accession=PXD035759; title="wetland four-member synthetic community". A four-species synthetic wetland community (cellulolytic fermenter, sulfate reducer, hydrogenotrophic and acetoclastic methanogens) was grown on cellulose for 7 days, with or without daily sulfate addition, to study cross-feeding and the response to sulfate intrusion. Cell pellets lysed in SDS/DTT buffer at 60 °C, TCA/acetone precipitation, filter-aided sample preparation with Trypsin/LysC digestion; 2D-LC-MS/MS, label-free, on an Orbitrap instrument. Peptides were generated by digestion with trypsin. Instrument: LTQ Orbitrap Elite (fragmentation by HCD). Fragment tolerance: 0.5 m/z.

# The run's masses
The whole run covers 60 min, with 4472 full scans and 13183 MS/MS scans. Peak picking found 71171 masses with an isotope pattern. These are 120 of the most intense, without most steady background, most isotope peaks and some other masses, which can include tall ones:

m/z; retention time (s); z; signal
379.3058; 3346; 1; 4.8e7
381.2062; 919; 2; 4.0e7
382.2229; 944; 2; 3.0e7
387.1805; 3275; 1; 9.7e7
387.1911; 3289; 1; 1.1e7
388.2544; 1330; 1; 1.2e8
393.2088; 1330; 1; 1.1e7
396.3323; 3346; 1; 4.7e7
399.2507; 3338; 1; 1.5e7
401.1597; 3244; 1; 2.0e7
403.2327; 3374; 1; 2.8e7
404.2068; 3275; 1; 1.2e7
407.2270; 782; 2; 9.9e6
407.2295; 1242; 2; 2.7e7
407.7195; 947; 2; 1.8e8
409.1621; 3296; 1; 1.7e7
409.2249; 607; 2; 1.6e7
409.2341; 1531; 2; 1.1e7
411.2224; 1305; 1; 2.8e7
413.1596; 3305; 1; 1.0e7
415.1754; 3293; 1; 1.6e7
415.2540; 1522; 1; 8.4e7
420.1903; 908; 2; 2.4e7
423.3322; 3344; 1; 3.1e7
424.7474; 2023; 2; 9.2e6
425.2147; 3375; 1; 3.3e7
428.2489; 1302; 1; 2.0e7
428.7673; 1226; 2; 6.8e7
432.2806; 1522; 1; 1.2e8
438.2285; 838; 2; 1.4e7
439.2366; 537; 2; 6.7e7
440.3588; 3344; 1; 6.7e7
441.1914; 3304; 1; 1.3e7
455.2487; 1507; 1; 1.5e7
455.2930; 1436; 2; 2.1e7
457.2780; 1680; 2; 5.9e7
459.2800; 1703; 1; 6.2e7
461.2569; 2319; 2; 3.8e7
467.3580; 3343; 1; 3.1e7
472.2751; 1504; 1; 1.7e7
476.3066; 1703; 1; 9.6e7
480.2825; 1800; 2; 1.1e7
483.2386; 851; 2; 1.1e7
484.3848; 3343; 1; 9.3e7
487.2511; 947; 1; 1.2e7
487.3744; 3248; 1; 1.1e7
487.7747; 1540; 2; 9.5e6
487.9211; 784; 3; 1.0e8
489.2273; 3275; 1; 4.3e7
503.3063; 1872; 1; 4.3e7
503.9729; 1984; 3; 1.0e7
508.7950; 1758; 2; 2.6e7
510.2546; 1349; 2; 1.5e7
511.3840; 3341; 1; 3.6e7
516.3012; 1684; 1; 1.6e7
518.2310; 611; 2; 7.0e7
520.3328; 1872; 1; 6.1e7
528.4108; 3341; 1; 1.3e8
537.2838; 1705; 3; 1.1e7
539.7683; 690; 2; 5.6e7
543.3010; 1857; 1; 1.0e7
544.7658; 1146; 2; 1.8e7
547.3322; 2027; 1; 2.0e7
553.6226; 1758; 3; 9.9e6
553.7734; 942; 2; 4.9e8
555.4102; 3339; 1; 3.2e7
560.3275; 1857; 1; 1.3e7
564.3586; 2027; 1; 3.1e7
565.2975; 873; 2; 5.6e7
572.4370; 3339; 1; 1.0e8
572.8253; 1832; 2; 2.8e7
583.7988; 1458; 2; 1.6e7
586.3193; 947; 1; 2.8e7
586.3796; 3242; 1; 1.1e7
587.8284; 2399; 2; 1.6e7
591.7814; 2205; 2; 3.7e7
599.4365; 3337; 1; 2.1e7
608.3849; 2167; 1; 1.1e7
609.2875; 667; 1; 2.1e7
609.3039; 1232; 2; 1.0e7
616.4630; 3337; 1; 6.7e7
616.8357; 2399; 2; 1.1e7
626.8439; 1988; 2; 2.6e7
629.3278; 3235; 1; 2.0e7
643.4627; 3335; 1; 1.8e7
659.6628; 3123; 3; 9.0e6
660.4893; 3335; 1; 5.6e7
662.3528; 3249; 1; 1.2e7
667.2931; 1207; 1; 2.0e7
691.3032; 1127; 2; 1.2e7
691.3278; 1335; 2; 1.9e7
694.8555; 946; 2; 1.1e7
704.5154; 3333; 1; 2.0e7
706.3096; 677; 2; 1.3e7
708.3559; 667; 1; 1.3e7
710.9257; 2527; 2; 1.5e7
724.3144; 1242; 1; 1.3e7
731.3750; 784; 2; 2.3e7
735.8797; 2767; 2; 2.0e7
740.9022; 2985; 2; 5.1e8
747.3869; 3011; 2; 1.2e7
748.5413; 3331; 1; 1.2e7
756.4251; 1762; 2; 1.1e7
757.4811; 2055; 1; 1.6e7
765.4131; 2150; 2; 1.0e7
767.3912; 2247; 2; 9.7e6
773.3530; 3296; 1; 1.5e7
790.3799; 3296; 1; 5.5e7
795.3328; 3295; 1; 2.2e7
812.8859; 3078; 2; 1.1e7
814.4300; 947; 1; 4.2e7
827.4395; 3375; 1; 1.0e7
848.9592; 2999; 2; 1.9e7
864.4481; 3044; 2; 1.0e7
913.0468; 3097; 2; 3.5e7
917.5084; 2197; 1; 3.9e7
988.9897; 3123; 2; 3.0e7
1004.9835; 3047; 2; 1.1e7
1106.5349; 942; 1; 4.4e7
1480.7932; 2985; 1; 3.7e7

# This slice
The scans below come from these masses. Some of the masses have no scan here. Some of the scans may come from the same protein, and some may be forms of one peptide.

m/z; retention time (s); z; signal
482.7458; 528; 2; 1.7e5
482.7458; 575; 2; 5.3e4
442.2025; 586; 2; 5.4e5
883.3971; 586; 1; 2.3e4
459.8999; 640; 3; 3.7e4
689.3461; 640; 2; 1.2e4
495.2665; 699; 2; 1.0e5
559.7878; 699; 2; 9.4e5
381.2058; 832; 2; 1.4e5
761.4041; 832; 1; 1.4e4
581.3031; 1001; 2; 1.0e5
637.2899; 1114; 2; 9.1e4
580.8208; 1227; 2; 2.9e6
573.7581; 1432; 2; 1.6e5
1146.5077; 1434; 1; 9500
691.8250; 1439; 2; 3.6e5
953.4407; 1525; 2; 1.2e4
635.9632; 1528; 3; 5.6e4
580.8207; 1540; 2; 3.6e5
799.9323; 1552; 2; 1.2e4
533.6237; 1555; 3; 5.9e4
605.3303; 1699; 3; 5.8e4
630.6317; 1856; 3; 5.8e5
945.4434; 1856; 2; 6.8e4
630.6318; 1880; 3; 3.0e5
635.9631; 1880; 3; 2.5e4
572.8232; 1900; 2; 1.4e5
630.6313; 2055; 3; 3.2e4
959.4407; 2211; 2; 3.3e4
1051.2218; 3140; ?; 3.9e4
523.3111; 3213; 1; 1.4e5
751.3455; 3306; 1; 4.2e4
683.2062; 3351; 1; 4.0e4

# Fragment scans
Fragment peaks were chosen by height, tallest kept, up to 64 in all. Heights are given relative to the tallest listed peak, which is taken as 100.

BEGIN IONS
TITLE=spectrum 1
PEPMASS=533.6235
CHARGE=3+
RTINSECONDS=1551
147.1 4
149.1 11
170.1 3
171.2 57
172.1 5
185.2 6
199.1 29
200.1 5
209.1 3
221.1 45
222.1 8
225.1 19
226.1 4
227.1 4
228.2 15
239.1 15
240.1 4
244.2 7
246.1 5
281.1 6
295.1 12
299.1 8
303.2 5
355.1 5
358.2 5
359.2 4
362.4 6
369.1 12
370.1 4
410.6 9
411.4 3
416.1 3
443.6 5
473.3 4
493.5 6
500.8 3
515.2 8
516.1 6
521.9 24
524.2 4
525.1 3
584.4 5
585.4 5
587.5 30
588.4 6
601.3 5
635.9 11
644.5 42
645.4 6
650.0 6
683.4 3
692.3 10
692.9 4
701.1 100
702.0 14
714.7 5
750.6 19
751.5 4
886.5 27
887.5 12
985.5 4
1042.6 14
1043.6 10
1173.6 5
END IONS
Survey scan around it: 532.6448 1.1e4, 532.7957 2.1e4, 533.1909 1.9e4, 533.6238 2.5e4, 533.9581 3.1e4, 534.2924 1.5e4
Likeliest peptide: VVLNMGVGEVKDNPK (confidence 99%)
Protein: Large ribosomal subunit protein uL5 (rplE, B8I7Z1)
Marked peaks: {"y13(2+)": 701.1, "a2": 171.2, "y12(2+)": 644.5, "y11(2+)": 587.5, "b2": 199.1, "y8": 886.5, "y10(2+)": 521.9, "y14(2+)": 750.6, "y10": 1042.6, "y8 13C": 887.5, "y10 13C": 1043.6, "y13-H2O(2+) or y13-NH3(2+)": 692.3, "y2": 244.2, "y9(2+)": 493.5, "y11": 1173.6, "y3": 358.2, "y5-NH3": 584.4, "y5": 601.3, "y4": 473.3, "y9": 985.5, "y2-NH3": 227.1, "y1": 147.1, "y6-NH3": 683.4}

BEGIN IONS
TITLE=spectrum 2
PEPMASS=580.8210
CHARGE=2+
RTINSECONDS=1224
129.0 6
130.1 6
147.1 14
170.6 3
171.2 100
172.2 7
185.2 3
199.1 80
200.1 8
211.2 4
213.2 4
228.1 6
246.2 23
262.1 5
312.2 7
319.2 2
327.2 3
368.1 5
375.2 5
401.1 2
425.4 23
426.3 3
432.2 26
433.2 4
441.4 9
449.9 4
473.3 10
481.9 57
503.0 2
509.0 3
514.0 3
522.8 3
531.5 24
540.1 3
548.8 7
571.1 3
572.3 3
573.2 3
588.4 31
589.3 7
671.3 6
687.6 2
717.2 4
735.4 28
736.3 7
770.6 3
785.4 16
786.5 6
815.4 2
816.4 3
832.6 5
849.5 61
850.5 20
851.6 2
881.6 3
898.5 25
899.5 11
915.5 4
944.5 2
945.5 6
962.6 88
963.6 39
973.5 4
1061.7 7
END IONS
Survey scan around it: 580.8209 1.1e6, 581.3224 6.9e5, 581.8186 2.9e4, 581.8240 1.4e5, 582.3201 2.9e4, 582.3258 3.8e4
Against scan 1, the neutral mass is about 438.22 Da lighter. Recurring here: scan 1's b2 and y1. Moved by the same mass, divided by the ion's charge: scan 1's y11 to 735.4 (y7 here), y12(2+) to 425.4 (y8(2+) here), y13(2+) to 481.9 (y9(2+) here).
Likeliest peptide: VVLNM[+15.9949]GVGEVK (confidence 99%)
Protein: Large ribosomal subunit protein uL5 (rplE, B8I7Z1)
Marked peaks: {"a2": 171.2, "y9": 962.6, "b2": 199.1, "y8": 849.5, "y9(2+)": 481.9, "y9 13C": 963.6, "y6": 588.4, "y7": 735.4, "y4": 432.2, "b9-NH3": 898.5, "y5 or y10(2+)": 531.5, "y8(2+)": 425.4, "y2": 246.2, "y8 13C": 850.5, "y1": 147.1, "b9-NH3 13C": 899.5, "y6 13C": 589.3, "y10": 1061.7, "y7 13C": 736.3, "b3": 312.2, "y2-H2O": 228.1, "y1-NH3": 130.1, "y9-NH3": 945.5, "b8": 786.5, "y3": 375.2, "y4 13C": 433.2, "b9": 915.5, "y9-H2O": 944.5}

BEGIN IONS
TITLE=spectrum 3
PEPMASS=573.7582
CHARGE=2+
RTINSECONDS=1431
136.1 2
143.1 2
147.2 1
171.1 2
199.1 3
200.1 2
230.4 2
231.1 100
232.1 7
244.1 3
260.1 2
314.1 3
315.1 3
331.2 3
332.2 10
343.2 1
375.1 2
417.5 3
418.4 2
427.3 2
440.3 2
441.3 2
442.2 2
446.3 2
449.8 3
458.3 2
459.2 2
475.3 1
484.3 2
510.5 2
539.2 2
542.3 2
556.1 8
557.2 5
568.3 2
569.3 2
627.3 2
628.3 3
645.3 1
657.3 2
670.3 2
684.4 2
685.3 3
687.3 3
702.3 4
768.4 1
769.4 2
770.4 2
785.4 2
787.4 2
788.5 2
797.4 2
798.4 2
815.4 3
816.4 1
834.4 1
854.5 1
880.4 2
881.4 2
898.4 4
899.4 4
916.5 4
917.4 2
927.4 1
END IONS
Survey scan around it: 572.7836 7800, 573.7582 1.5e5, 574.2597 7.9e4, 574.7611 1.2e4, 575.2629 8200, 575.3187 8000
Likeliest peptide: QAMQDAGLTPD (confidence 99%)
Protein: Chaperone protein DnaK (dnaK, B8I305)
Marked peaks: {"y2": 231.1, "y3": 332.2, "b5-H2O": 556.1, "b9": 916.5, "b9-H2O": 898.4, "b7": 702.3, "b8": 815.4, "b7-NH3": 685.3, "b3": 331.2, "b6-NH3": 628.3, "b8-H2O": 797.4, "b4-H2O": 441.3, "b4": 459.2, "b7-H2O": 684.4, "b9 13C": 917.4}

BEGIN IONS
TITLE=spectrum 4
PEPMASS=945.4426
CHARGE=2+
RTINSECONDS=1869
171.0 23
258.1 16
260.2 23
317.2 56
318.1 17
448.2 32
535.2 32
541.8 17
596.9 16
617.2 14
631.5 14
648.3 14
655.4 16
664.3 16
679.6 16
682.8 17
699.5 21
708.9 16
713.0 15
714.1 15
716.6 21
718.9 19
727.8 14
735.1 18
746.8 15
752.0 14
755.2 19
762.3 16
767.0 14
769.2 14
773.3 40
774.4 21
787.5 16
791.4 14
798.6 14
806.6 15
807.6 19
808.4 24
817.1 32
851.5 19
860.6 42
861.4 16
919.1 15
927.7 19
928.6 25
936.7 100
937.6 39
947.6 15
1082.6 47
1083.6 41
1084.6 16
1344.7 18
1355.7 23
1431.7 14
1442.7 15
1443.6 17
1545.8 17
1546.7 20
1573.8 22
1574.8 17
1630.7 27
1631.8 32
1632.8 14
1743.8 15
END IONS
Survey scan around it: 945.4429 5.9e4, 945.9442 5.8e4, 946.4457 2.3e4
Likeliest peptide: GLSSNSFDGRGNYSMGIK (confidence 99%)
Protein: Large ribosomal subunit protein uL5 (rplE, B8I7Z1)
Marked peaks: {"precursor-H2O(2+)": 936.7, "y3": 317.2, "y10": 1082.6, "y16(2+)": 860.6, "y10 13C": 1083.6, "y14(2+)": 773.3, "y5": 535.2, "b16 13C": 1631.8, "y4": 448.2, "y15(2+)": 817.1, "b16": 1630.7, "b8": 808.4, "b13": 1355.7, "b2": 171.0, "y2": 260.2, "b15": 1573.8, "y13(2+)": 716.6, "y14 13C": 1546.7, "y8-H2O or y16-H2O(2+)": 851.5, "y12": 1344.7, "b15 13C": 1574.8, "y14": 1545.8, "y10(2+)": 541.8, "b12(2+)": 596.9, "b3": 258.1, "b15(2+)": 787.5, "b17": 1743.8, "b14": 1442.7, "b8-NH3": 791.4, "y13": 1431.7}

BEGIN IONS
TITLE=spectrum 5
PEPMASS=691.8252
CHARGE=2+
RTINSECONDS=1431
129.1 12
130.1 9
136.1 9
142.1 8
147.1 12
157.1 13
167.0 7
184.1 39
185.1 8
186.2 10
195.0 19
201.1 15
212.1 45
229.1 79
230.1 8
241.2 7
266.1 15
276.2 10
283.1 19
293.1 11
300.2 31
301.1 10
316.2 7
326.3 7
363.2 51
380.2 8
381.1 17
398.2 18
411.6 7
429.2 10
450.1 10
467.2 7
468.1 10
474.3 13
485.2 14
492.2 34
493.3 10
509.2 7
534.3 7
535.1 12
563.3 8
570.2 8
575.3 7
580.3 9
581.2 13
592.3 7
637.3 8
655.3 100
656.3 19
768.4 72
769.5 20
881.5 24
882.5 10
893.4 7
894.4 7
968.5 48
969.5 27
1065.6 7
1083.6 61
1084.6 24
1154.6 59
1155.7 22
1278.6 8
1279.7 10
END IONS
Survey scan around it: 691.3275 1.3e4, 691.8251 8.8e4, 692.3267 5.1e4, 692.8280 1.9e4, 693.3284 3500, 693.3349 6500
Likeliest peptide: NNADSLIYQ[+0.9840]SEK (confidence 99%)
Protein: Chaperone protein DnaK (dnaK, B8I305)
Marked peaks: {"y5": 655.3, "b2": 229.1, "y6": 768.4, "y9": 1083.6, "y10": 1154.6, "y3": 363.2, "y8": 968.5, "b2-NH3": 212.1, "y4": 492.2, "b3": 300.2, "y8 13C": 969.5, "y7": 881.5, "y9 13C": 1084.6, "y10 13C": 1155.7, "y6 13C": 769.5, "y5 13C": 656.3, "b3-NH3": 283.1, "b4-NH3": 398.2, "a2": 201.1, "b5-NH3": 485.2, "a5 or y4-H2O": 474.3, "y1-H2O": 129.1, "y1": 147.1, "y2": 276.2, "y4 13C": 493.3, "y7 13C": 882.5, "imm. Y": 136.1, "y5-H2O": 637.3, "y9-H2O": 1065.6}

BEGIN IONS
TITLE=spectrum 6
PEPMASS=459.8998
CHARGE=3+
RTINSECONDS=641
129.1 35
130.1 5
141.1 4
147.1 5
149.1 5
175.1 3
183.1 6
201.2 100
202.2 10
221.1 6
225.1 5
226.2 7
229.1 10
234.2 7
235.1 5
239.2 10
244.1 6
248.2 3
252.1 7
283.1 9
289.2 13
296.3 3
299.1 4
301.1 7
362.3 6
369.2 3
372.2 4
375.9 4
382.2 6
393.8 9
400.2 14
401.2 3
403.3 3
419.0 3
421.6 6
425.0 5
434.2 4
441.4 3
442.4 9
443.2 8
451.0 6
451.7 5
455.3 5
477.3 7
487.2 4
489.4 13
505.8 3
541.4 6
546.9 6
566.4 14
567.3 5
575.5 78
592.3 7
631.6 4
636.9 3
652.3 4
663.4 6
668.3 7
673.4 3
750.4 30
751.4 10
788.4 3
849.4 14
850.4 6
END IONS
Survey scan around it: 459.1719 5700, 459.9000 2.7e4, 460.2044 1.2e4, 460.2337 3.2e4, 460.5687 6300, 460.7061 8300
Likeliest peptide: DLGDKVSADDKSK (confidence 99%)
Protein: Chaperone protein DnaK (dnaK, B8I305)
Marked peaks: {"a2": 201.2, "y11(2+)": 575.5, "y1-H2O": 129.1, "y7": 750.4, "y11-H2O(2+)": 566.4, "y8": 849.4, "y9(2+)": 489.4, "y7 13C": 751.4, "b2": 229.1, "y4(2+)": 239.2, "b8(2+)": 393.8, "b9-H2O(2+)": 442.4, "y5": 592.3, "y4": 477.3, "y2": 234.2, "y6": 663.4, "y3": 362.3, "y8 13C": 850.4, "y10(2+)": 546.9, "y1": 147.1}

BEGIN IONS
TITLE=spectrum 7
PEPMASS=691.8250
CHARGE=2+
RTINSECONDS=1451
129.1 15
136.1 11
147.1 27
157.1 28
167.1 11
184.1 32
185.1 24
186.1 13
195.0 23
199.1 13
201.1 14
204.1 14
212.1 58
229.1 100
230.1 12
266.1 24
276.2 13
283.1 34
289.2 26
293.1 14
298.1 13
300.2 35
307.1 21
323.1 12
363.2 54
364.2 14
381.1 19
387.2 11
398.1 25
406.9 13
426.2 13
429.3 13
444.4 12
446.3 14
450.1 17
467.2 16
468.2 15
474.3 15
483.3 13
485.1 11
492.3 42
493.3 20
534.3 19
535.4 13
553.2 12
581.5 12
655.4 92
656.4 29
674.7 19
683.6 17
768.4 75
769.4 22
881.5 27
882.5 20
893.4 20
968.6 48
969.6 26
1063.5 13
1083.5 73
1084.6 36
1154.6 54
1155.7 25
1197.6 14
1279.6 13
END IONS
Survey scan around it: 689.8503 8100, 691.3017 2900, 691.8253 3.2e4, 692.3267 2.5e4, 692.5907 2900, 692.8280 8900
Same precursor as scan 5 and at about the same time. The peaks in common include scan 5's y3, y4, y5, y6, y7, y8, y9 and y10.
Likeliest peptide: NNADSLIYQ[+0.9840]SEK (confidence 98%)
Protein: Chaperone protein DnaK (dnaK, B8I305)
Marked peaks: {"b2": 229.1, "y5": 655.4, "y6": 768.4, "y9": 1083.5, "b2-NH3": 212.1, "y3": 363.2, "y10": 1154.6, "y8": 968.6, "y4": 492.3, "y9 13C": 1084.6, "b3": 300.2, "b3-NH3": 283.1, "y5 13C": 656.4, "y7": 881.5, "y1": 147.1, "y8 13C": 969.6, "b4-NH3": 398.1, "y10 13C": 1155.7, "y6 13C": 769.4, "a5 or y4-H2O": 474.3, "y1-H2O": 129.1, "a2": 201.1, "y3 13C": 364.2, "y2": 276.2, "imm. Y": 136.1, "a4": 387.2, "b5-NH3 or y8(2+)": 485.1}

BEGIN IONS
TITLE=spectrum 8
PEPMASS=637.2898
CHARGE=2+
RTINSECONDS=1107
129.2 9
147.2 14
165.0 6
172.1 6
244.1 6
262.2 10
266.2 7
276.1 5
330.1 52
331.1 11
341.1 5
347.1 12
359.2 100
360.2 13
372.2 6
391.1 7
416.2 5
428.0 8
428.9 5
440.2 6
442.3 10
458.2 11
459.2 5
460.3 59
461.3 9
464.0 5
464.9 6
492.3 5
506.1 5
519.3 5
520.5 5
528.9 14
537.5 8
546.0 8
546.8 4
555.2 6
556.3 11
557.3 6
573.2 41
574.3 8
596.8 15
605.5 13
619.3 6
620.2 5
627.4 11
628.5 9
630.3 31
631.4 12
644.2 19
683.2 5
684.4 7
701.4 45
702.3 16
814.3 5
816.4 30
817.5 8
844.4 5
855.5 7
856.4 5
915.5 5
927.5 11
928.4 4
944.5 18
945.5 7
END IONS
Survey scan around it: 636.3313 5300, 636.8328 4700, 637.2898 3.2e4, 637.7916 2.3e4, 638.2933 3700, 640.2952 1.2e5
Likeliest peptide: [-17.0265]-QAM[+15.9949]QDAGLTPDK (confidence 99%)
Protein: Chaperone protein DnaK (dnaK, B8I305)
Marked peaks: {"y3": 359.2, "y4": 460.3, "b3": 330.1, "y7": 701.4, "b5": 573.2, "y6": 630.3, "y8": 816.4, "b6": 644.2, "y9": 944.5, "y7 13C": 702.3, "y1": 147.2, "y3 13C": 360.2, "y6 13C": 631.4, "b4": 458.2, "y5-NH3 or b5-NH3": 556.3, "y9-NH3": 927.5, "y4-H2O": 442.3, "y2": 262.2, "y4 13C": 461.3, "y1-H2O": 129.2, "b5 13C": 574.3, "y8 13C": 817.5, "y9 13C": 945.5, "b4-H2O": 440.2, "b5-H2O": 555.2, "y2-H2O": 244.1, "b2-H2O": 165.0, "b9": 915.5, "b8": 814.3, "b7-H2O": 683.2, "y9-NH3 13C": 928.4}

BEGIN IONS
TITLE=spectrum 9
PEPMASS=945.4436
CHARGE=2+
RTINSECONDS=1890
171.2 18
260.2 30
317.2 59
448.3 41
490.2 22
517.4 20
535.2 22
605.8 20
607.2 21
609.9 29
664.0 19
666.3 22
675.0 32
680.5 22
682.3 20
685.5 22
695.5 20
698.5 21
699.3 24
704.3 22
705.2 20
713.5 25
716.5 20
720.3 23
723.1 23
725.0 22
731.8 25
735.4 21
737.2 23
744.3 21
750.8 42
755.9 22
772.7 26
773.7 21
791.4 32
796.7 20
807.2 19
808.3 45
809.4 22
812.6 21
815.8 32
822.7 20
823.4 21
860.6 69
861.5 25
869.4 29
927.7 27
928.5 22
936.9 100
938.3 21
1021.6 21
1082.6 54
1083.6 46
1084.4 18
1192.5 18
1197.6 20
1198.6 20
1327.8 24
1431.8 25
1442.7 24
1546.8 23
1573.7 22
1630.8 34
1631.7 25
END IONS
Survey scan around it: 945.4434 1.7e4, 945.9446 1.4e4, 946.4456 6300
Same precursor as scan 4 and at about the same time. Recurring here: that scan's y2, y3, y4, y5, y10, y13, y13(2+) and y16(2+).
Likeliest peptide: GLSSNSFDGRGNYSMGIK (confidence 99%)
Protein: Large ribosomal subunit protein uL5 (rplE, B8I7Z1)
Marked peaks: {"y16(2+)": 860.6, "y3": 317.2, "y10": 1082.6, "y10 13C": 1083.6, "b8": 808.3, "y4": 448.3, "b16": 1630.8, "b8-NH3": 791.4, "b16(2+)": 815.8, "y2": 260.2, "y8": 869.4, "b16 13C": 1631.7, "y13": 1431.8, "b14": 1442.7, "y5": 535.2, "b8 13C": 809.4, "b15": 1573.7, "b10": 1021.6, "y11": 1197.6, "y13(2+)": 716.5, "y12-H2O(2+)": 664.0, "b2": 171.2, "b12": 1192.5}

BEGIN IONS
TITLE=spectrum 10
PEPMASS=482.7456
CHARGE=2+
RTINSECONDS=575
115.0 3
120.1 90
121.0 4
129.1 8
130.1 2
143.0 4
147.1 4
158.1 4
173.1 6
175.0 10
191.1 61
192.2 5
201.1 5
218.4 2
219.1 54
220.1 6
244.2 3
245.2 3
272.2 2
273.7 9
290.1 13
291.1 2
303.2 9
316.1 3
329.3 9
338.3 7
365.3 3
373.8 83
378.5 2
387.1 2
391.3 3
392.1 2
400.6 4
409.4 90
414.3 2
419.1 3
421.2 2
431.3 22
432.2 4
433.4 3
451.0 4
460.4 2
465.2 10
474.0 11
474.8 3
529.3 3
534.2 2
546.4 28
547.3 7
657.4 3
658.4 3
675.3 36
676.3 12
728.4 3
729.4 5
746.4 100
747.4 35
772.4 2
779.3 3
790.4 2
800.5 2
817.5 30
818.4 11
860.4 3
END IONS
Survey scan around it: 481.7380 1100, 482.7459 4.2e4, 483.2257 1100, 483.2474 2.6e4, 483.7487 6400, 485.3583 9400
Likeliest peptide: FAAEDKQR (confidence 99%)
Protein: Chaperone protein DnaK (dnaK, B8I305)
Marked peaks: {"y6": 746.4, "y7(2+)": 409.4, "y6(2+)": 373.8, "a2": 191.1, "b2": 219.1, "y5": 675.3, "y6 13C": 747.4, "y7": 817.5, "y4": 546.4, "y3": 431.3, "b3": 290.1, "y5 13C": 676.3, "y7 13C": 818.4, "precursor-H2O(2+)": 474.0, "y1": 175.0, "y2": 303.2, "y5-H2O(2+)": 329.3, "y4(2+)": 273.7, "y4 13C": 547.3, "y5(2+)": 338.3, "y6-NH3": 729.4, "b2-H2O": 201.1, "y3 13C": 432.2, "y1-NH3": 158.1, "y5-NH3": 658.4, "y5-H2O": 657.4, "y4-NH3": 529.3, "y6-H2O": 728.4, "y3-NH3": 414.3, "b3-H2O": 272.2, "b5": 534.2, "b7": 790.4, "b7-H2O": 772.4}

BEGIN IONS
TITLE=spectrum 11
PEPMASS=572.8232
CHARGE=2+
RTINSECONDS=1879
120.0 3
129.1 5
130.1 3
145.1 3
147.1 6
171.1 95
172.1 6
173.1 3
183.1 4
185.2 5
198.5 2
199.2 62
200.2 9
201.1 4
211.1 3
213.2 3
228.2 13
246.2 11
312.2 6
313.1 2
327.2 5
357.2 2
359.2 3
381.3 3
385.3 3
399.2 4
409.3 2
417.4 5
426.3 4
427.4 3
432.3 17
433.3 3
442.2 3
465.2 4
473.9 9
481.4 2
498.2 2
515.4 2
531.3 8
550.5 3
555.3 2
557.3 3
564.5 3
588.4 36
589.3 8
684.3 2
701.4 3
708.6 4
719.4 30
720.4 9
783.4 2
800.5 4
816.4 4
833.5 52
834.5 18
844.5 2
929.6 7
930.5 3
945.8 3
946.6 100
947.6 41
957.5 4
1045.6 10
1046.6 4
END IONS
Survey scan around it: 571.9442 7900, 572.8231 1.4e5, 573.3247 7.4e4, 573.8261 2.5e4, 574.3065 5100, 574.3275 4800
Relative to scan 2, this peptide measures about 16.00 Da lighter. Recurring here: scan 2's b2, b3, y1, y2, y4 and y6. Moved by the same mass, divided by the ion's charge: that scan's y7 to 719.4, y8 to 833.5, y9 to 946.6, y9(2+) to 473.9, y10 to 1045.6.
Likeliest peptide: VVLNMGVGEVK (confidence 99%)
Protein: Large ribosomal subunit protein uL5 (rplE, B8I7Z1)
Marked peaks: {"y9": 946.6, "a2": 171.1, "b2": 199.2, "y8": 833.5, "y9 13C": 947.6, "y6": 588.4, "y7": 719.4, "y8 13C": 834.5, "y4": 432.3, "y2-H2O": 228.2, "y2": 246.2, "y10": 1045.6, "y7 13C": 720.4, "y9(2+)": 473.9, "y6 13C": 589.3, "y5": 531.3, "y9-NH3": 929.6, "b3": 312.2, "y1": 147.1, "y1-H2O": 129.1, "b4": 426.3, "y8-NH3": 816.4, "y10 13C": 1046.6, "y9-NH3 13C": 930.5, "y7-H2O": 701.4, "b5": 557.3, "y4 13C": 433.3, "b4-NH3": 409.3}

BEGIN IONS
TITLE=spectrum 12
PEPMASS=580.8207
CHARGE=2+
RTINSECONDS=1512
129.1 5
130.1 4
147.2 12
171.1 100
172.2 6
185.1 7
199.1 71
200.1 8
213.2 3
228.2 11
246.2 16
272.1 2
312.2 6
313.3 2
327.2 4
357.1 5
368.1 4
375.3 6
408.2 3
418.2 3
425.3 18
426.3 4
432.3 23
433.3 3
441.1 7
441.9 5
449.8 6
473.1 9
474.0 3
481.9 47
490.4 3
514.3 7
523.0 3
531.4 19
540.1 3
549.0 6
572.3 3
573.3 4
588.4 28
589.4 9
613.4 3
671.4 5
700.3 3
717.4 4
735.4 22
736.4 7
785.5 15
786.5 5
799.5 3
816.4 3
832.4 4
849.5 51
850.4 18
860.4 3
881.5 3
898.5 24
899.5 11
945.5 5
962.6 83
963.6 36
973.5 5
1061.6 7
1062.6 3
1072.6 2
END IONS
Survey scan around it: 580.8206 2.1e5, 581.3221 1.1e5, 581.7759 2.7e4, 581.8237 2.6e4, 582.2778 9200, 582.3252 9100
The same precursor as scan 2, but 5 min later. The peaks in common include that scan's y4, y6, y7, y8, y8(2+), y9, y9(2+) and y10.
Likeliest peptide: VVLNM[+15.9949]GVGEVK (confidence 99%)
Protein: Large ribosomal subunit protein uL5 (rplE, B8I7Z1)
Marked peaks: {"a2": 171.1, "y9": 962.6, "b2": 199.1, "y8": 849.5, "y9(2+)": 481.9, "y9 13C": 963.6, "y6": 588.4, "b9-NH3": 898.5, "y4": 432.3, "y7": 735.4, "y5 or y10(2+)": 531.4, "y8(2+)": 425.3, "y8 13C": 850.4, "y2": 246.2, "y1": 147.2, "y2-H2O": 228.2, "b9-NH3 13C": 899.5, "y6 13C": 589.4, "y7 13C": 736.4, "y5-NH3": 514.3, "y10": 1061.6, "b3": 312.2, "y3": 375.3, "y1-H2O": 129.1, "b8": 786.5, "y9-NH3": 945.5, "y7-H2O": 717.4, "y8-NH3": 832.4, "b5": 573.3, "y4 13C": 433.3, "y10 13C": 1062.6, "b6-NH3": 613.4}

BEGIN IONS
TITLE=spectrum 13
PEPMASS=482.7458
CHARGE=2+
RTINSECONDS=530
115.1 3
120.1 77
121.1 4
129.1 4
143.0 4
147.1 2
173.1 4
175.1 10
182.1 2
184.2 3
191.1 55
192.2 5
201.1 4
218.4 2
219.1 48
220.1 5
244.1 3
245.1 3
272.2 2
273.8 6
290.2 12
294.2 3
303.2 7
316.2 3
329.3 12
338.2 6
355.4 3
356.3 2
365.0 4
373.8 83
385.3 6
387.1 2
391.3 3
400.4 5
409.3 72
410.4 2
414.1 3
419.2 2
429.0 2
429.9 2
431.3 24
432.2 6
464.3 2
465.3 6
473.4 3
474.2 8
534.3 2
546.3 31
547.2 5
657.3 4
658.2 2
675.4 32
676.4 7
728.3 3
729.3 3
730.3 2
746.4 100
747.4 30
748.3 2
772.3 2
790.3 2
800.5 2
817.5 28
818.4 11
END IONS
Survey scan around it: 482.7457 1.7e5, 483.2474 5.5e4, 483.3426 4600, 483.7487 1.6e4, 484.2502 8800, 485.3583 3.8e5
The same precursor as scan 10. Recurring here: that scan's y2, y3, y4, y5, y6, y6(2+), y7 and y7(2+).
Likeliest peptide: FAAEDKQR (confidence 99%)
Protein: Chaperone protein DnaK (dnaK, B8I305)
Marked peaks: {"y6": 746.4, "y6(2+)": 373.8, "y7(2+)": 409.3, "a2": 191.1, "b2": 219.1, "y5": 675.4, "y4": 546.3, "y6 13C": 747.4, "y7": 817.5, "y3": 431.3, "b3": 290.2, "y5-H2O(2+)": 329.3, "y7 13C": 818.4, "y1": 175.1, "y5 13C": 676.4, "y2": 303.2, "y3 13C": 432.2, "y4 13C": 547.2, "b2-H2O": 201.1, "y5-H2O": 657.3, "y6-H2O": 728.3, "b5": 534.3, "b3-H2O": 272.2, "b4": 419.2, "b7": 790.3}

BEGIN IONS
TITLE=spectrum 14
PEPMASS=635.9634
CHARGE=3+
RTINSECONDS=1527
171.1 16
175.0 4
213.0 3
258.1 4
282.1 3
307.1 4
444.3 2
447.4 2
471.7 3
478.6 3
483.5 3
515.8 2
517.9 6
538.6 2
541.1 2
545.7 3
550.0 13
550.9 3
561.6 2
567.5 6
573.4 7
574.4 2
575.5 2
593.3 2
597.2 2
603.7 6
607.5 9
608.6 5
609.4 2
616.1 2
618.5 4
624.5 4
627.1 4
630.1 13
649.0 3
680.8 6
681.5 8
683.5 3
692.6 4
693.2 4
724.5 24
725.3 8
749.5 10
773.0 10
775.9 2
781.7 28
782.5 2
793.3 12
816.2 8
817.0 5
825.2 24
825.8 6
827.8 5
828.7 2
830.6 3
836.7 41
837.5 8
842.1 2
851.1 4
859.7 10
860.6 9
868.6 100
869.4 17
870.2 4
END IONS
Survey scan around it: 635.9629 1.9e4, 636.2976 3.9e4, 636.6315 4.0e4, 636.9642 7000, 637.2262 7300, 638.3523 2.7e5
Compared with scan 9, this peptide measures about 16.00 Da heavier. The peaks in common include that scan's b2. Moved by the same mass, divided by the ion's charge: that scan's y13(2+) to 724.5, y16(2+) to 868.6.
Likeliest peptide: GLSSNSFDGRGNYSM[+15.9949]GIK (confidence 99%)
Protein: Large ribosomal subunit protein uL5 (rplE, B8I7Z1)
Marked peaks: {"y16(2+)": 868.6, "y14(2+)": 781.7, "y13(2+)": 724.5, "y15(2+)": 825.2, "b2": 171.1, "y10(2+)": 550.0, "precursor-H2O(3+)": 630.1, "y16-H2O(2+) or y16-NH3(2+)": 859.7, "y11(2+)": 607.5, "b3": 258.1, "b7": 693.2}

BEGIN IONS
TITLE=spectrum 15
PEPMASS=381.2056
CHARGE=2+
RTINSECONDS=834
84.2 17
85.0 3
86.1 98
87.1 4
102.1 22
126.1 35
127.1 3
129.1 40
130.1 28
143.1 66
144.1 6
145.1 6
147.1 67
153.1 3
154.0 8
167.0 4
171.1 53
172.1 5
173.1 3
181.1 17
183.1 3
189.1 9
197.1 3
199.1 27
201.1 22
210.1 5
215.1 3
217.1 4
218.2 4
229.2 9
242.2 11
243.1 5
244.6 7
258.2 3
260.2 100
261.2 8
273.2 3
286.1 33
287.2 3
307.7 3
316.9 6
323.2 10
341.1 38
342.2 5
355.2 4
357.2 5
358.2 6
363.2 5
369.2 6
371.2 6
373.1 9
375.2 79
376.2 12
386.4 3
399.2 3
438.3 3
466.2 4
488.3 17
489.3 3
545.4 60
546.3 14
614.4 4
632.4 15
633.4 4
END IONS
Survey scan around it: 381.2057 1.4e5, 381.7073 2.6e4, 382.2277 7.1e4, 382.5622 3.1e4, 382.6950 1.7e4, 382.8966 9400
Likeliest peptide: ESGIDLK (confidence 99%)
Protein: Chaperone protein DnaK (dnaK, B8I305)
Marked peaks: {"y2": 260.2, "imm. L/I": 86.1, "y3": 375.2, "y1": 147.1, "y5": 545.4, "y1-H2O": 129.1, "b2-H2O": 199.1, "a1": 102.1, "y4": 488.3, "y6": 632.4, "y5 13C": 546.3, "y3 13C": 376.2, "y2-H2O": 242.2, "a2": 189.1, "precursor-NH3(2+)": 373.1, "y3-NH3": 358.2, "b4-H2O": 369.2, "y3-H2O": 357.2, "b2": 217.1, "y6 13C": 633.4, "y6-H2O": 614.4, "y4 13C": 489.3}

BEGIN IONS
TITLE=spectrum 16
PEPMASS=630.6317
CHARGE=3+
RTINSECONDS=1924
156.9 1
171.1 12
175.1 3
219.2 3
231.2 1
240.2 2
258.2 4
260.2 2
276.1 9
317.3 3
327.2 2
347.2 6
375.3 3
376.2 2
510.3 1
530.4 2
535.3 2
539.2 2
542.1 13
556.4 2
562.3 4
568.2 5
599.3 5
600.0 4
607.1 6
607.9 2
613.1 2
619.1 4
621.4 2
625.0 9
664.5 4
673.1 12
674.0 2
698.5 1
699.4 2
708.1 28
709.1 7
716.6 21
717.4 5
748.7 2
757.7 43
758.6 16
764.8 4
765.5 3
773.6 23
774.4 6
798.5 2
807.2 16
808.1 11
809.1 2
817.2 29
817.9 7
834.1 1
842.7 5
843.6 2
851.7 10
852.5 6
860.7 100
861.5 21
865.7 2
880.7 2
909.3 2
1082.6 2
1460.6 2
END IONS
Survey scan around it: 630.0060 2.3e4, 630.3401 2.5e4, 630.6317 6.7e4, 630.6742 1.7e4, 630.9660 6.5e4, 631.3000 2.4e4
The same neutral mass as scan 9, at another charge. Shared peaks include scan 9's b2, y3, y10, y13(2+) and y16(2+).
Likeliest peptide: GLSSNSFDGRGNYSMGIK (confidence 99%)
Protein: Large ribosomal subunit protein uL5 (rplE, B8I7Z1)
Marked peaks: {"y16(2+)": 860.7, "y15(2+)": 817.2, "y13-NH3(2+)": 708.1, "y14(2+)": 773.6, "y13(2+)": 716.6, "y10(2+)": 542.1, "y12(2+)": 673.1, "b2": 171.1, "y16-H2O(2+) or y16-NH3(2+)": 851.7, "precursor-H2O(3+)": 625.0, "y11(2+)": 599.3, "b3": 258.2, "y3": 317.3, "y10": 1082.6, "b3-H2O": 240.2, "b4-H2O": 327.2}

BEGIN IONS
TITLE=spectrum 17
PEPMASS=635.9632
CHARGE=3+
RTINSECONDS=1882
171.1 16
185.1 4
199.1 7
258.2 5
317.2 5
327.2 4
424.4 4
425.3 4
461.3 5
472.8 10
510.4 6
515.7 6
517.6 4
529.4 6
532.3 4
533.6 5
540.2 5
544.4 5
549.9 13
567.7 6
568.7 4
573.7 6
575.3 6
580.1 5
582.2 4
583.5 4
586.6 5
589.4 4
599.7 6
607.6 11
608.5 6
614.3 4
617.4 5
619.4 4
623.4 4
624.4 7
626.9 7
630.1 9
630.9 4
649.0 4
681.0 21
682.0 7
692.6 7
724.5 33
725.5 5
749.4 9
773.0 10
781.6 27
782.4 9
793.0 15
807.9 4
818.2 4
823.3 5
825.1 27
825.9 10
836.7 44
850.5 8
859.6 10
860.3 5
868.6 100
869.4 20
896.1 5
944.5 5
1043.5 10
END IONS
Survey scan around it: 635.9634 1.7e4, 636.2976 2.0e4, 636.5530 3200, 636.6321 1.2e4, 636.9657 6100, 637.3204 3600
Same precursor as scan 14, but 6 min later. Shared peaks include scan 14's b2, b3, y10(2+), y11(2+), y13(2+), y14(2+), y15(2+) and y16(2+).
Likeliest peptide: GLSSNSFDGRGNYSM[+15.9949]GIK (confidence 99%)
Protein: Large ribosomal subunit protein uL5 (rplE, B8I7Z1)
Marked peaks: {"y16(2+)": 868.6, "y13(2+)": 724.5, "y14(2+)": 781.6, "y15(2+)": 825.1, "y12(2+)": 681.0, "b2": 171.1, "y10(2+)": 549.9, "y11(2+)": 607.6, "y16-H2O(2+)": 859.6, "precursor-H2O(3+)": 630.1, "b3": 258.2, "b4-H2O": 327.2}

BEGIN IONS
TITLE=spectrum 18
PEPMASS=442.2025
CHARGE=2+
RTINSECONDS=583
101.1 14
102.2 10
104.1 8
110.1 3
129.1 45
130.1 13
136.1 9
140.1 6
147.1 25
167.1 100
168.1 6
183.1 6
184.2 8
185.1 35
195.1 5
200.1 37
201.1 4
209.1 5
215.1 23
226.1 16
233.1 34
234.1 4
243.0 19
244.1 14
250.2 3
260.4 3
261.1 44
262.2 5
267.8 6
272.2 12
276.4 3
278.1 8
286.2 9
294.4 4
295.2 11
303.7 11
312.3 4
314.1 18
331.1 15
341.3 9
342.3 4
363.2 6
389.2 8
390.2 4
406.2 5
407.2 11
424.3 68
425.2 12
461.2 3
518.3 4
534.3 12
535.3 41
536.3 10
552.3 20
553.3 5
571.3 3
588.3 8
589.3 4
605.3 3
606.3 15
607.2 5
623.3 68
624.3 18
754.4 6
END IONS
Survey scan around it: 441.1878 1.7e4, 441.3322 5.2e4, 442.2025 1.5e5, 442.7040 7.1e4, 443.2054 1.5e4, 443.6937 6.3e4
Likeliest peptide: EMAQYNK (confidence 99%)
Protein: Chaperone protein DnaK (dnaK, B8I305)
Marked peaks: {"y3": 424.3, "y5": 623.3, "y1-H2O": 129.1, "y2 or b2": 261.1, "y4-NH3": 535.3, "a2": 233.1, "y1": 147.1, "y4": 552.3, "b2-H2O": 243.0, "y5 13C": 624.3, "b3-H2O": 314.1, "y5-NH3 or b5-NH3": 606.3, "y4-H2O": 534.3, "y3 13C": 425.2, "y3-NH3": 407.2, "y4-NH3 13C": 536.3, "imm. Y": 136.1, "imm. M": 104.1, "y6": 754.4, "y4 13C": 553.3, "y3-H2O": 406.2}

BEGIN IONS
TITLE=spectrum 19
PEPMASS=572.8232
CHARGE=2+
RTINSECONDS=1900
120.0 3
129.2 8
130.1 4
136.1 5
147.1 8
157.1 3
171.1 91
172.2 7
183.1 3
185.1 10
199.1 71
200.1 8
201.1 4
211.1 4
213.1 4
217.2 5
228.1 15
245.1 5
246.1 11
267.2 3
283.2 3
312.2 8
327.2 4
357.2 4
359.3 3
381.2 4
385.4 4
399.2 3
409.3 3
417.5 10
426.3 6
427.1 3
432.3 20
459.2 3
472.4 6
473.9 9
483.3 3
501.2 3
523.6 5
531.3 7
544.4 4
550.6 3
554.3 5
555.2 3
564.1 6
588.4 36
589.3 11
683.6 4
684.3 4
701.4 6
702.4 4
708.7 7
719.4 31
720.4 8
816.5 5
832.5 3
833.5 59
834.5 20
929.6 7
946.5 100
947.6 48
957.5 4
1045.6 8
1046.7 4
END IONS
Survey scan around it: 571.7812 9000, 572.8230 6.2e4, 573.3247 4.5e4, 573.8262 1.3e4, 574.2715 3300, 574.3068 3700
Same precursor as scan 11 and at about the same time. The peaks in common include scan 11's y4, y5, y6, y7, y8, y9, y9(2+) and y10.
Likeliest peptide: VVLNMGVGEVK (confidence 99%)
Protein: Large ribosomal subunit protein uL5 (rplE, B8I7Z1)
Marked peaks: {"y9": 946.5, "a2": 171.1, "b2": 199.1, "y8": 833.5, "y9 13C": 947.6, "y6": 588.4, "y7": 719.4, "y4": 432.3, "y8 13C": 834.5, "y2-H2O": 228.1, "y6 13C": 589.3, "y2": 246.1, "y8(2+)": 417.5, "y9(2+)": 473.9, "y7 13C": 720.4, "y10": 1045.6, "y1-H2O": 129.2, "b3": 312.2, "y1": 147.1, "y9-NH3": 929.6, "y5": 531.3, "b4": 426.3, "y7-H2O": 701.4, "y8-NH3": 816.5, "y10 13C": 1046.7, "b4-NH3": 409.3}

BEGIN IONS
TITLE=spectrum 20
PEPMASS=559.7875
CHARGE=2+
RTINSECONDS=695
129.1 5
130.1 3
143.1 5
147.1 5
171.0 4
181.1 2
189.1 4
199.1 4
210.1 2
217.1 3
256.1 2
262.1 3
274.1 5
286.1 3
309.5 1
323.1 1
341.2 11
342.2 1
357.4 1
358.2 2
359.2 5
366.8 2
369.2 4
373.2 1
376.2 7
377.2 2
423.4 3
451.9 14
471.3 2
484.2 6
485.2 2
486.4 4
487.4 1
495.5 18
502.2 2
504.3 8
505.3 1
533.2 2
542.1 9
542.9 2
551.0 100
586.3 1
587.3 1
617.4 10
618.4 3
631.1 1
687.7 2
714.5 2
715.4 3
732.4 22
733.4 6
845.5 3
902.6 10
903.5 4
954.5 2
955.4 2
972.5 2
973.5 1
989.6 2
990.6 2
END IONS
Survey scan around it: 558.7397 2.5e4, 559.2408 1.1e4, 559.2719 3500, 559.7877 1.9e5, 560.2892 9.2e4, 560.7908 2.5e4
Relative to scan 15, the neutral mass is about 357.16 Da heavier. The peaks in common include that scan's b2 and y1. Moved by the same mass: that scan's y2 to 617.4 (y5 here), y3 to 732.4 (y6 here), y4 to 845.5 (y7 here), y5 to 902.6 (y8 here).
Likeliest peptide: ESGIDLKNDK (confidence 99%)
Protein: Chaperone protein DnaK (dnaK, B8I305)
Marked peaks: {"precursor-H2O(2+)": 551.0, "y6": 732.4, "y9(2+)": 495.5, "y8(2+)": 451.9, "y5": 617.4, "y8": 902.6, "y4": 504.3, "y3": 376.2, "b5-H2O": 484.2, "y6 13C": 733.4, "y1-H2O": 129.1, "y1": 147.1, "b3": 274.1, "b2-H2O": 199.1, "y8 13C": 903.5, "b4-H2O": 369.2, "a2": 189.1, "b2": 217.1, "y7(2+)": 423.4, "y5 13C": 618.4, "y7": 845.5, "y2": 262.1, "y6-H2O": 714.5, "y6(2+)": 366.8, "b3-H2O": 256.1, "b9-H2O": 954.5, "b5-H2O 13C": 485.2, "y3 13C": 377.2, "b5": 502.2, "y4 13C": 505.3}

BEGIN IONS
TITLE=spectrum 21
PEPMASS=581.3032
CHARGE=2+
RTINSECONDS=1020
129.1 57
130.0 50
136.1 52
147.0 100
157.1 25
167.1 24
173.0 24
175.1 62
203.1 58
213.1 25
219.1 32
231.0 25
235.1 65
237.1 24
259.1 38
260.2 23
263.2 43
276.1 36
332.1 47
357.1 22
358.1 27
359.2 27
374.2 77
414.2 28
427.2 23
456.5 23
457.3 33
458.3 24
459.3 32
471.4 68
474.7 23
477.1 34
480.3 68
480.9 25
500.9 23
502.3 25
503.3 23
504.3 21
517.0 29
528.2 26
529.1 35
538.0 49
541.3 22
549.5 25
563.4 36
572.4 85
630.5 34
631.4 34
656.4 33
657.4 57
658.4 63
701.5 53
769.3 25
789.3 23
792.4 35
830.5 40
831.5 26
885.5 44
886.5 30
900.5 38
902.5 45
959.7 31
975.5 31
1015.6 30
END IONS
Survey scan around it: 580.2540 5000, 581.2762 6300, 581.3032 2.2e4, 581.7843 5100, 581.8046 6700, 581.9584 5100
Likeliest peptide: SDEEAKELLK (confidence 99%)
Protein: Large ribosomal subunit protein uL5 (rplE, B8I7Z1)
Marked peaks: {"y1": 147.0, "precursor-H2O(2+)": 572.4, "y8(2+)": 480.3, "a2": 175.1, "b2": 203.1, "y1-H2O": 129.1, "y6": 701.5, "y9(2+)": 538.0, "b3": 332.1, "b8": 902.5, "y7": 830.5, "y5": 630.5, "y8": 959.7, "b9": 1015.6, "y7 13C": 831.5, "y4": 502.3, "b7": 789.3}

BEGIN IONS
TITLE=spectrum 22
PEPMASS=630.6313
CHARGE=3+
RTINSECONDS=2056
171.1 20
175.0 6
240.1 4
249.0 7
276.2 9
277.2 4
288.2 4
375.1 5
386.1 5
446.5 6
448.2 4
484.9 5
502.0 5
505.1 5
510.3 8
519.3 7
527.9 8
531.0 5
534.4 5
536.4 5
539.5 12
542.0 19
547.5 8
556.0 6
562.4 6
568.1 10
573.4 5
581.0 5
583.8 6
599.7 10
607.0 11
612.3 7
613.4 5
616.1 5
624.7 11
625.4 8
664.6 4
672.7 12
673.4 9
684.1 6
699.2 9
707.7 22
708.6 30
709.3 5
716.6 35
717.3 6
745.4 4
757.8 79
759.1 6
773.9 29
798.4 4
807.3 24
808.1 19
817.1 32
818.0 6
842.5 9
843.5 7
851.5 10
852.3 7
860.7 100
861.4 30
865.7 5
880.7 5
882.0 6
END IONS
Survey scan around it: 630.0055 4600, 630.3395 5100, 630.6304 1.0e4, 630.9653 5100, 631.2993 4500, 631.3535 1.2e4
The same neutral mass as scan 9, in a different charge state, but 3 min later. The peaks in common include scan 9's b2, y4, y13(2+) and y16(2+).
Likeliest peptide: GLSSNSFDGRGNYSMGIK (confidence 99%)
Protein: Large ribosomal subunit protein uL5 (rplE, B8I7Z1)
Marked peaks: {"y16(2+)": 860.7, "y13(2+)": 716.6, "y15(2+)": 817.1, "y14(2+)": 773.9, "b2": 171.1, "y10(2+)": 542.0, "y12(2+)": 672.7, "precursor-H2O(3+)": 624.7, "y11(2+)": 599.7, "y8-H2O or y16-H2O(2+)": 851.5, "y4": 448.2}

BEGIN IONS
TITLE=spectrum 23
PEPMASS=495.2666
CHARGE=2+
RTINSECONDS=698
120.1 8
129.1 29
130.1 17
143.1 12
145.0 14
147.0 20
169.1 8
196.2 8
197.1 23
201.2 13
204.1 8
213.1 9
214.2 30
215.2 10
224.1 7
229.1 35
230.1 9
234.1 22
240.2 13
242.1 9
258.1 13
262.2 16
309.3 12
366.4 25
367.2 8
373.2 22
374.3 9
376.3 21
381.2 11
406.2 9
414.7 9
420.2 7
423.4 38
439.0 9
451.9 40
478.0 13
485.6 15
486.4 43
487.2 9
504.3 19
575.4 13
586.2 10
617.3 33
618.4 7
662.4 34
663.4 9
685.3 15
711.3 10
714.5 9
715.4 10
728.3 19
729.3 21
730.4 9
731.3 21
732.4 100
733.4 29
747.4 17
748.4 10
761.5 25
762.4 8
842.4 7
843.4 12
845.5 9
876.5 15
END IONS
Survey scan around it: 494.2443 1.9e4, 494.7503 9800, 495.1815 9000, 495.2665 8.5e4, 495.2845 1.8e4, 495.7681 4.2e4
Relative to scan 20, the neutral mass is about 129.04 Da lighter. The two peak together, so the shorter may have broken off the longer in the ion source. Shared peaks include scan 20's y2, y3, y4, y5, y6, y7, y7(2+) and y8(2+). Shifted by that mass: scan 20's b3 to 145.0 (b2 here), b5 to 373.2 (b4 here).
Likeliest peptide: SGIDLKNDK (confidence 99%)
Protein: Chaperone protein DnaK (dnaK, B8I305)
Marked peaks: {"y6": 732.4, "precursor-H2O(2+)": 486.4, "y8(2+)": 451.9, "y7(2+)": 423.4, "y5": 617.3, "y6 13C": 733.4, "y1-H2O": 129.1, "b4": 373.2, "y3": 376.3, "y1": 147.0, "y4": 504.3, "y2": 262.2, "b2": 145.0, "b3": 258.1, "b3-H2O": 240.2, "b8": 843.4, "y5(2+)": 309.3, "y6-NH3": 715.4, "y7": 845.5, "y6-H2O": 714.5, "y5 13C": 618.4}

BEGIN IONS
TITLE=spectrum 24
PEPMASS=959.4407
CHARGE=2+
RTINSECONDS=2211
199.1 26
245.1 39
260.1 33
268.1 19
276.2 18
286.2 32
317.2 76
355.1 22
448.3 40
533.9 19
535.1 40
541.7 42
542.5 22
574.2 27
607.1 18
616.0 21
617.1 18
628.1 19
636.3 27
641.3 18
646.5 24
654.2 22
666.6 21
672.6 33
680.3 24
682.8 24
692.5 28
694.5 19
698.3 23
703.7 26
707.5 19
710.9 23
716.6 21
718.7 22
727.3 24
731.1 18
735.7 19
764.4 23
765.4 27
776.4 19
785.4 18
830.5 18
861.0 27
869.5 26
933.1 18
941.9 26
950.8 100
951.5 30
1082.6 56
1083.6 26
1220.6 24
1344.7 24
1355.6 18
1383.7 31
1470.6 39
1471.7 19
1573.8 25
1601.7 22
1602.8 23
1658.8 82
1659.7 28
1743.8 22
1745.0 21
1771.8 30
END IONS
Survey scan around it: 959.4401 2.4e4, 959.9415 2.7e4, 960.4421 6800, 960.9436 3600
Against scan 16, the neutral mass is about 27.99 Da heavier. The peaks in common include scan 16's y3, y10, y10(2+), y12(2+) and y13(2+). Shifted by that mass: that scan's b2 to 199.1, b3 to 286.2.
Likeliest peptide: [+27.9949]-GLSSNSFDGRGNYSMGIK (confidence 80%)
Protein: Large ribosomal subunit protein uL5 (rplE, B8I7Z1), if the peptide is right
Marked peaks: {"precursor-H2O(2+)": 950.8, "b16": 1658.8, "y3": 317.2, "y10": 1082.6, "y10(2+)": 541.7, "y5": 535.1, "y4": 448.3, "b14": 1470.6, "y12(2+)": 672.6, "y2": 260.1, "b3": 286.2, "b13": 1383.7, "b17": 1771.8, "b13(2+)": 692.5, "b16 13C": 1659.7, "b6": 574.2, "b2": 199.1, "y8": 869.5, "y10 13C": 1083.6, "y12": 1344.7, "y6-H2O": 680.3, "b12": 1220.6, "y6": 698.3, "b15 13C": 1602.8, "b4-H2O": 355.1, "a17": 1743.8, "b15": 1601.7, "y13(2+)": 716.6, "b14 13C": 1471.7, "y13-H2O(2+)": 707.5, "b3-H2O": 268.1, "a13": 1355.6}

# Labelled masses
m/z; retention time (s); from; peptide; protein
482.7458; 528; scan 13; FAAEDKQR; dnaK
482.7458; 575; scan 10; FAAEDKQR; dnaK
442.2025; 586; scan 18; EMAQYNK; dnaK
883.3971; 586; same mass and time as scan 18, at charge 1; EMAQYNK; dnaK
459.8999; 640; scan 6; DLGDKVSADDKSK; dnaK
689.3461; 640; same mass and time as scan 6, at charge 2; DLGDKVSADDKSK; dnaK
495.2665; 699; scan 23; SGIDLKNDK; dnaK
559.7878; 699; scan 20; ESGIDLKNDK; dnaK
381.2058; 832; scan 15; ESGIDLK; dnaK
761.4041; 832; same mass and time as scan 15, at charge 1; ESGIDLK; dnaK
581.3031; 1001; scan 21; SDEEAKELLK; rplE
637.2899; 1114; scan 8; [-17.0265]-QAM[+15.9949]QDAGLTPDK; dnaK
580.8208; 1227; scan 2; VVLNM[+15.9949]GVGEVK; rplE
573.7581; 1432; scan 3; QAMQDAGLTPD; dnaK
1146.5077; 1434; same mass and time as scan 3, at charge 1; QAMQDAGLTPD; dnaK
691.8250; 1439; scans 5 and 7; NNADSLIYQ[+0.9840]SEK; dnaK
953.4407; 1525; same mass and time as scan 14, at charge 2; GLSSNSFDGRGNYSM[+15.9949]GIK; rplE
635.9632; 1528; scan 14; GLSSNSFDGRGNYSM[+15.9949]GIK; rplE
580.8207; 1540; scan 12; VVLNM[+15.9949]GVGEVK; rplE
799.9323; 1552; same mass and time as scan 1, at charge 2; VVLNMGVGEVKDNPK; rplE
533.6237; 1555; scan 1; VVLNMGVGEVKDNPK; rplE
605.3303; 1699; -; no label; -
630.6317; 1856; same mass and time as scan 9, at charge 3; GLSSNSFDGRGNYSMGIK; rplE
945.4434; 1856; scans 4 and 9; GLSSNSFDGRGNYSMGIK; rplE
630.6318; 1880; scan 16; GLSSNSFDGRGNYSMGIK; rplE
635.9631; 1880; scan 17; GLSSNSFDGRGNYSM[+15.9949]GIK; rplE
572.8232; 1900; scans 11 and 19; VVLNMGVGEVK; rplE
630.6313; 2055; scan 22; GLSSNSFDGRGNYSMGIK; rplE
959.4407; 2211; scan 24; [+27.9949]-GLSSNSFDGRGNYSMGIK (uncertain); rplE, if the peptide is right
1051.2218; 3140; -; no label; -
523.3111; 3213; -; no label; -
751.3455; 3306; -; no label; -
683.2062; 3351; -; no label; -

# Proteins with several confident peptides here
- Scans 1, 2, 4, 9, 11, 12, 14, 16, 17, 19, 21 and 22: 4 peptides of Large ribosomal subunit protein uL5 (rplE, B8I7Z1). These scans cover residues 34-48, 116-133 and 162-171 of its 180 residues. Scan 24 may belong here too.
- Scans 3, 5, 6, 7, 8, 10, 13, 15, 18, 20 and 23: 9 peptides of Chaperone protein DnaK (dnaK, B8I305). These scans cover residues 218-227, 293-304, 417-423, 493-500, 508-519 and 523-535 of its 616 residues.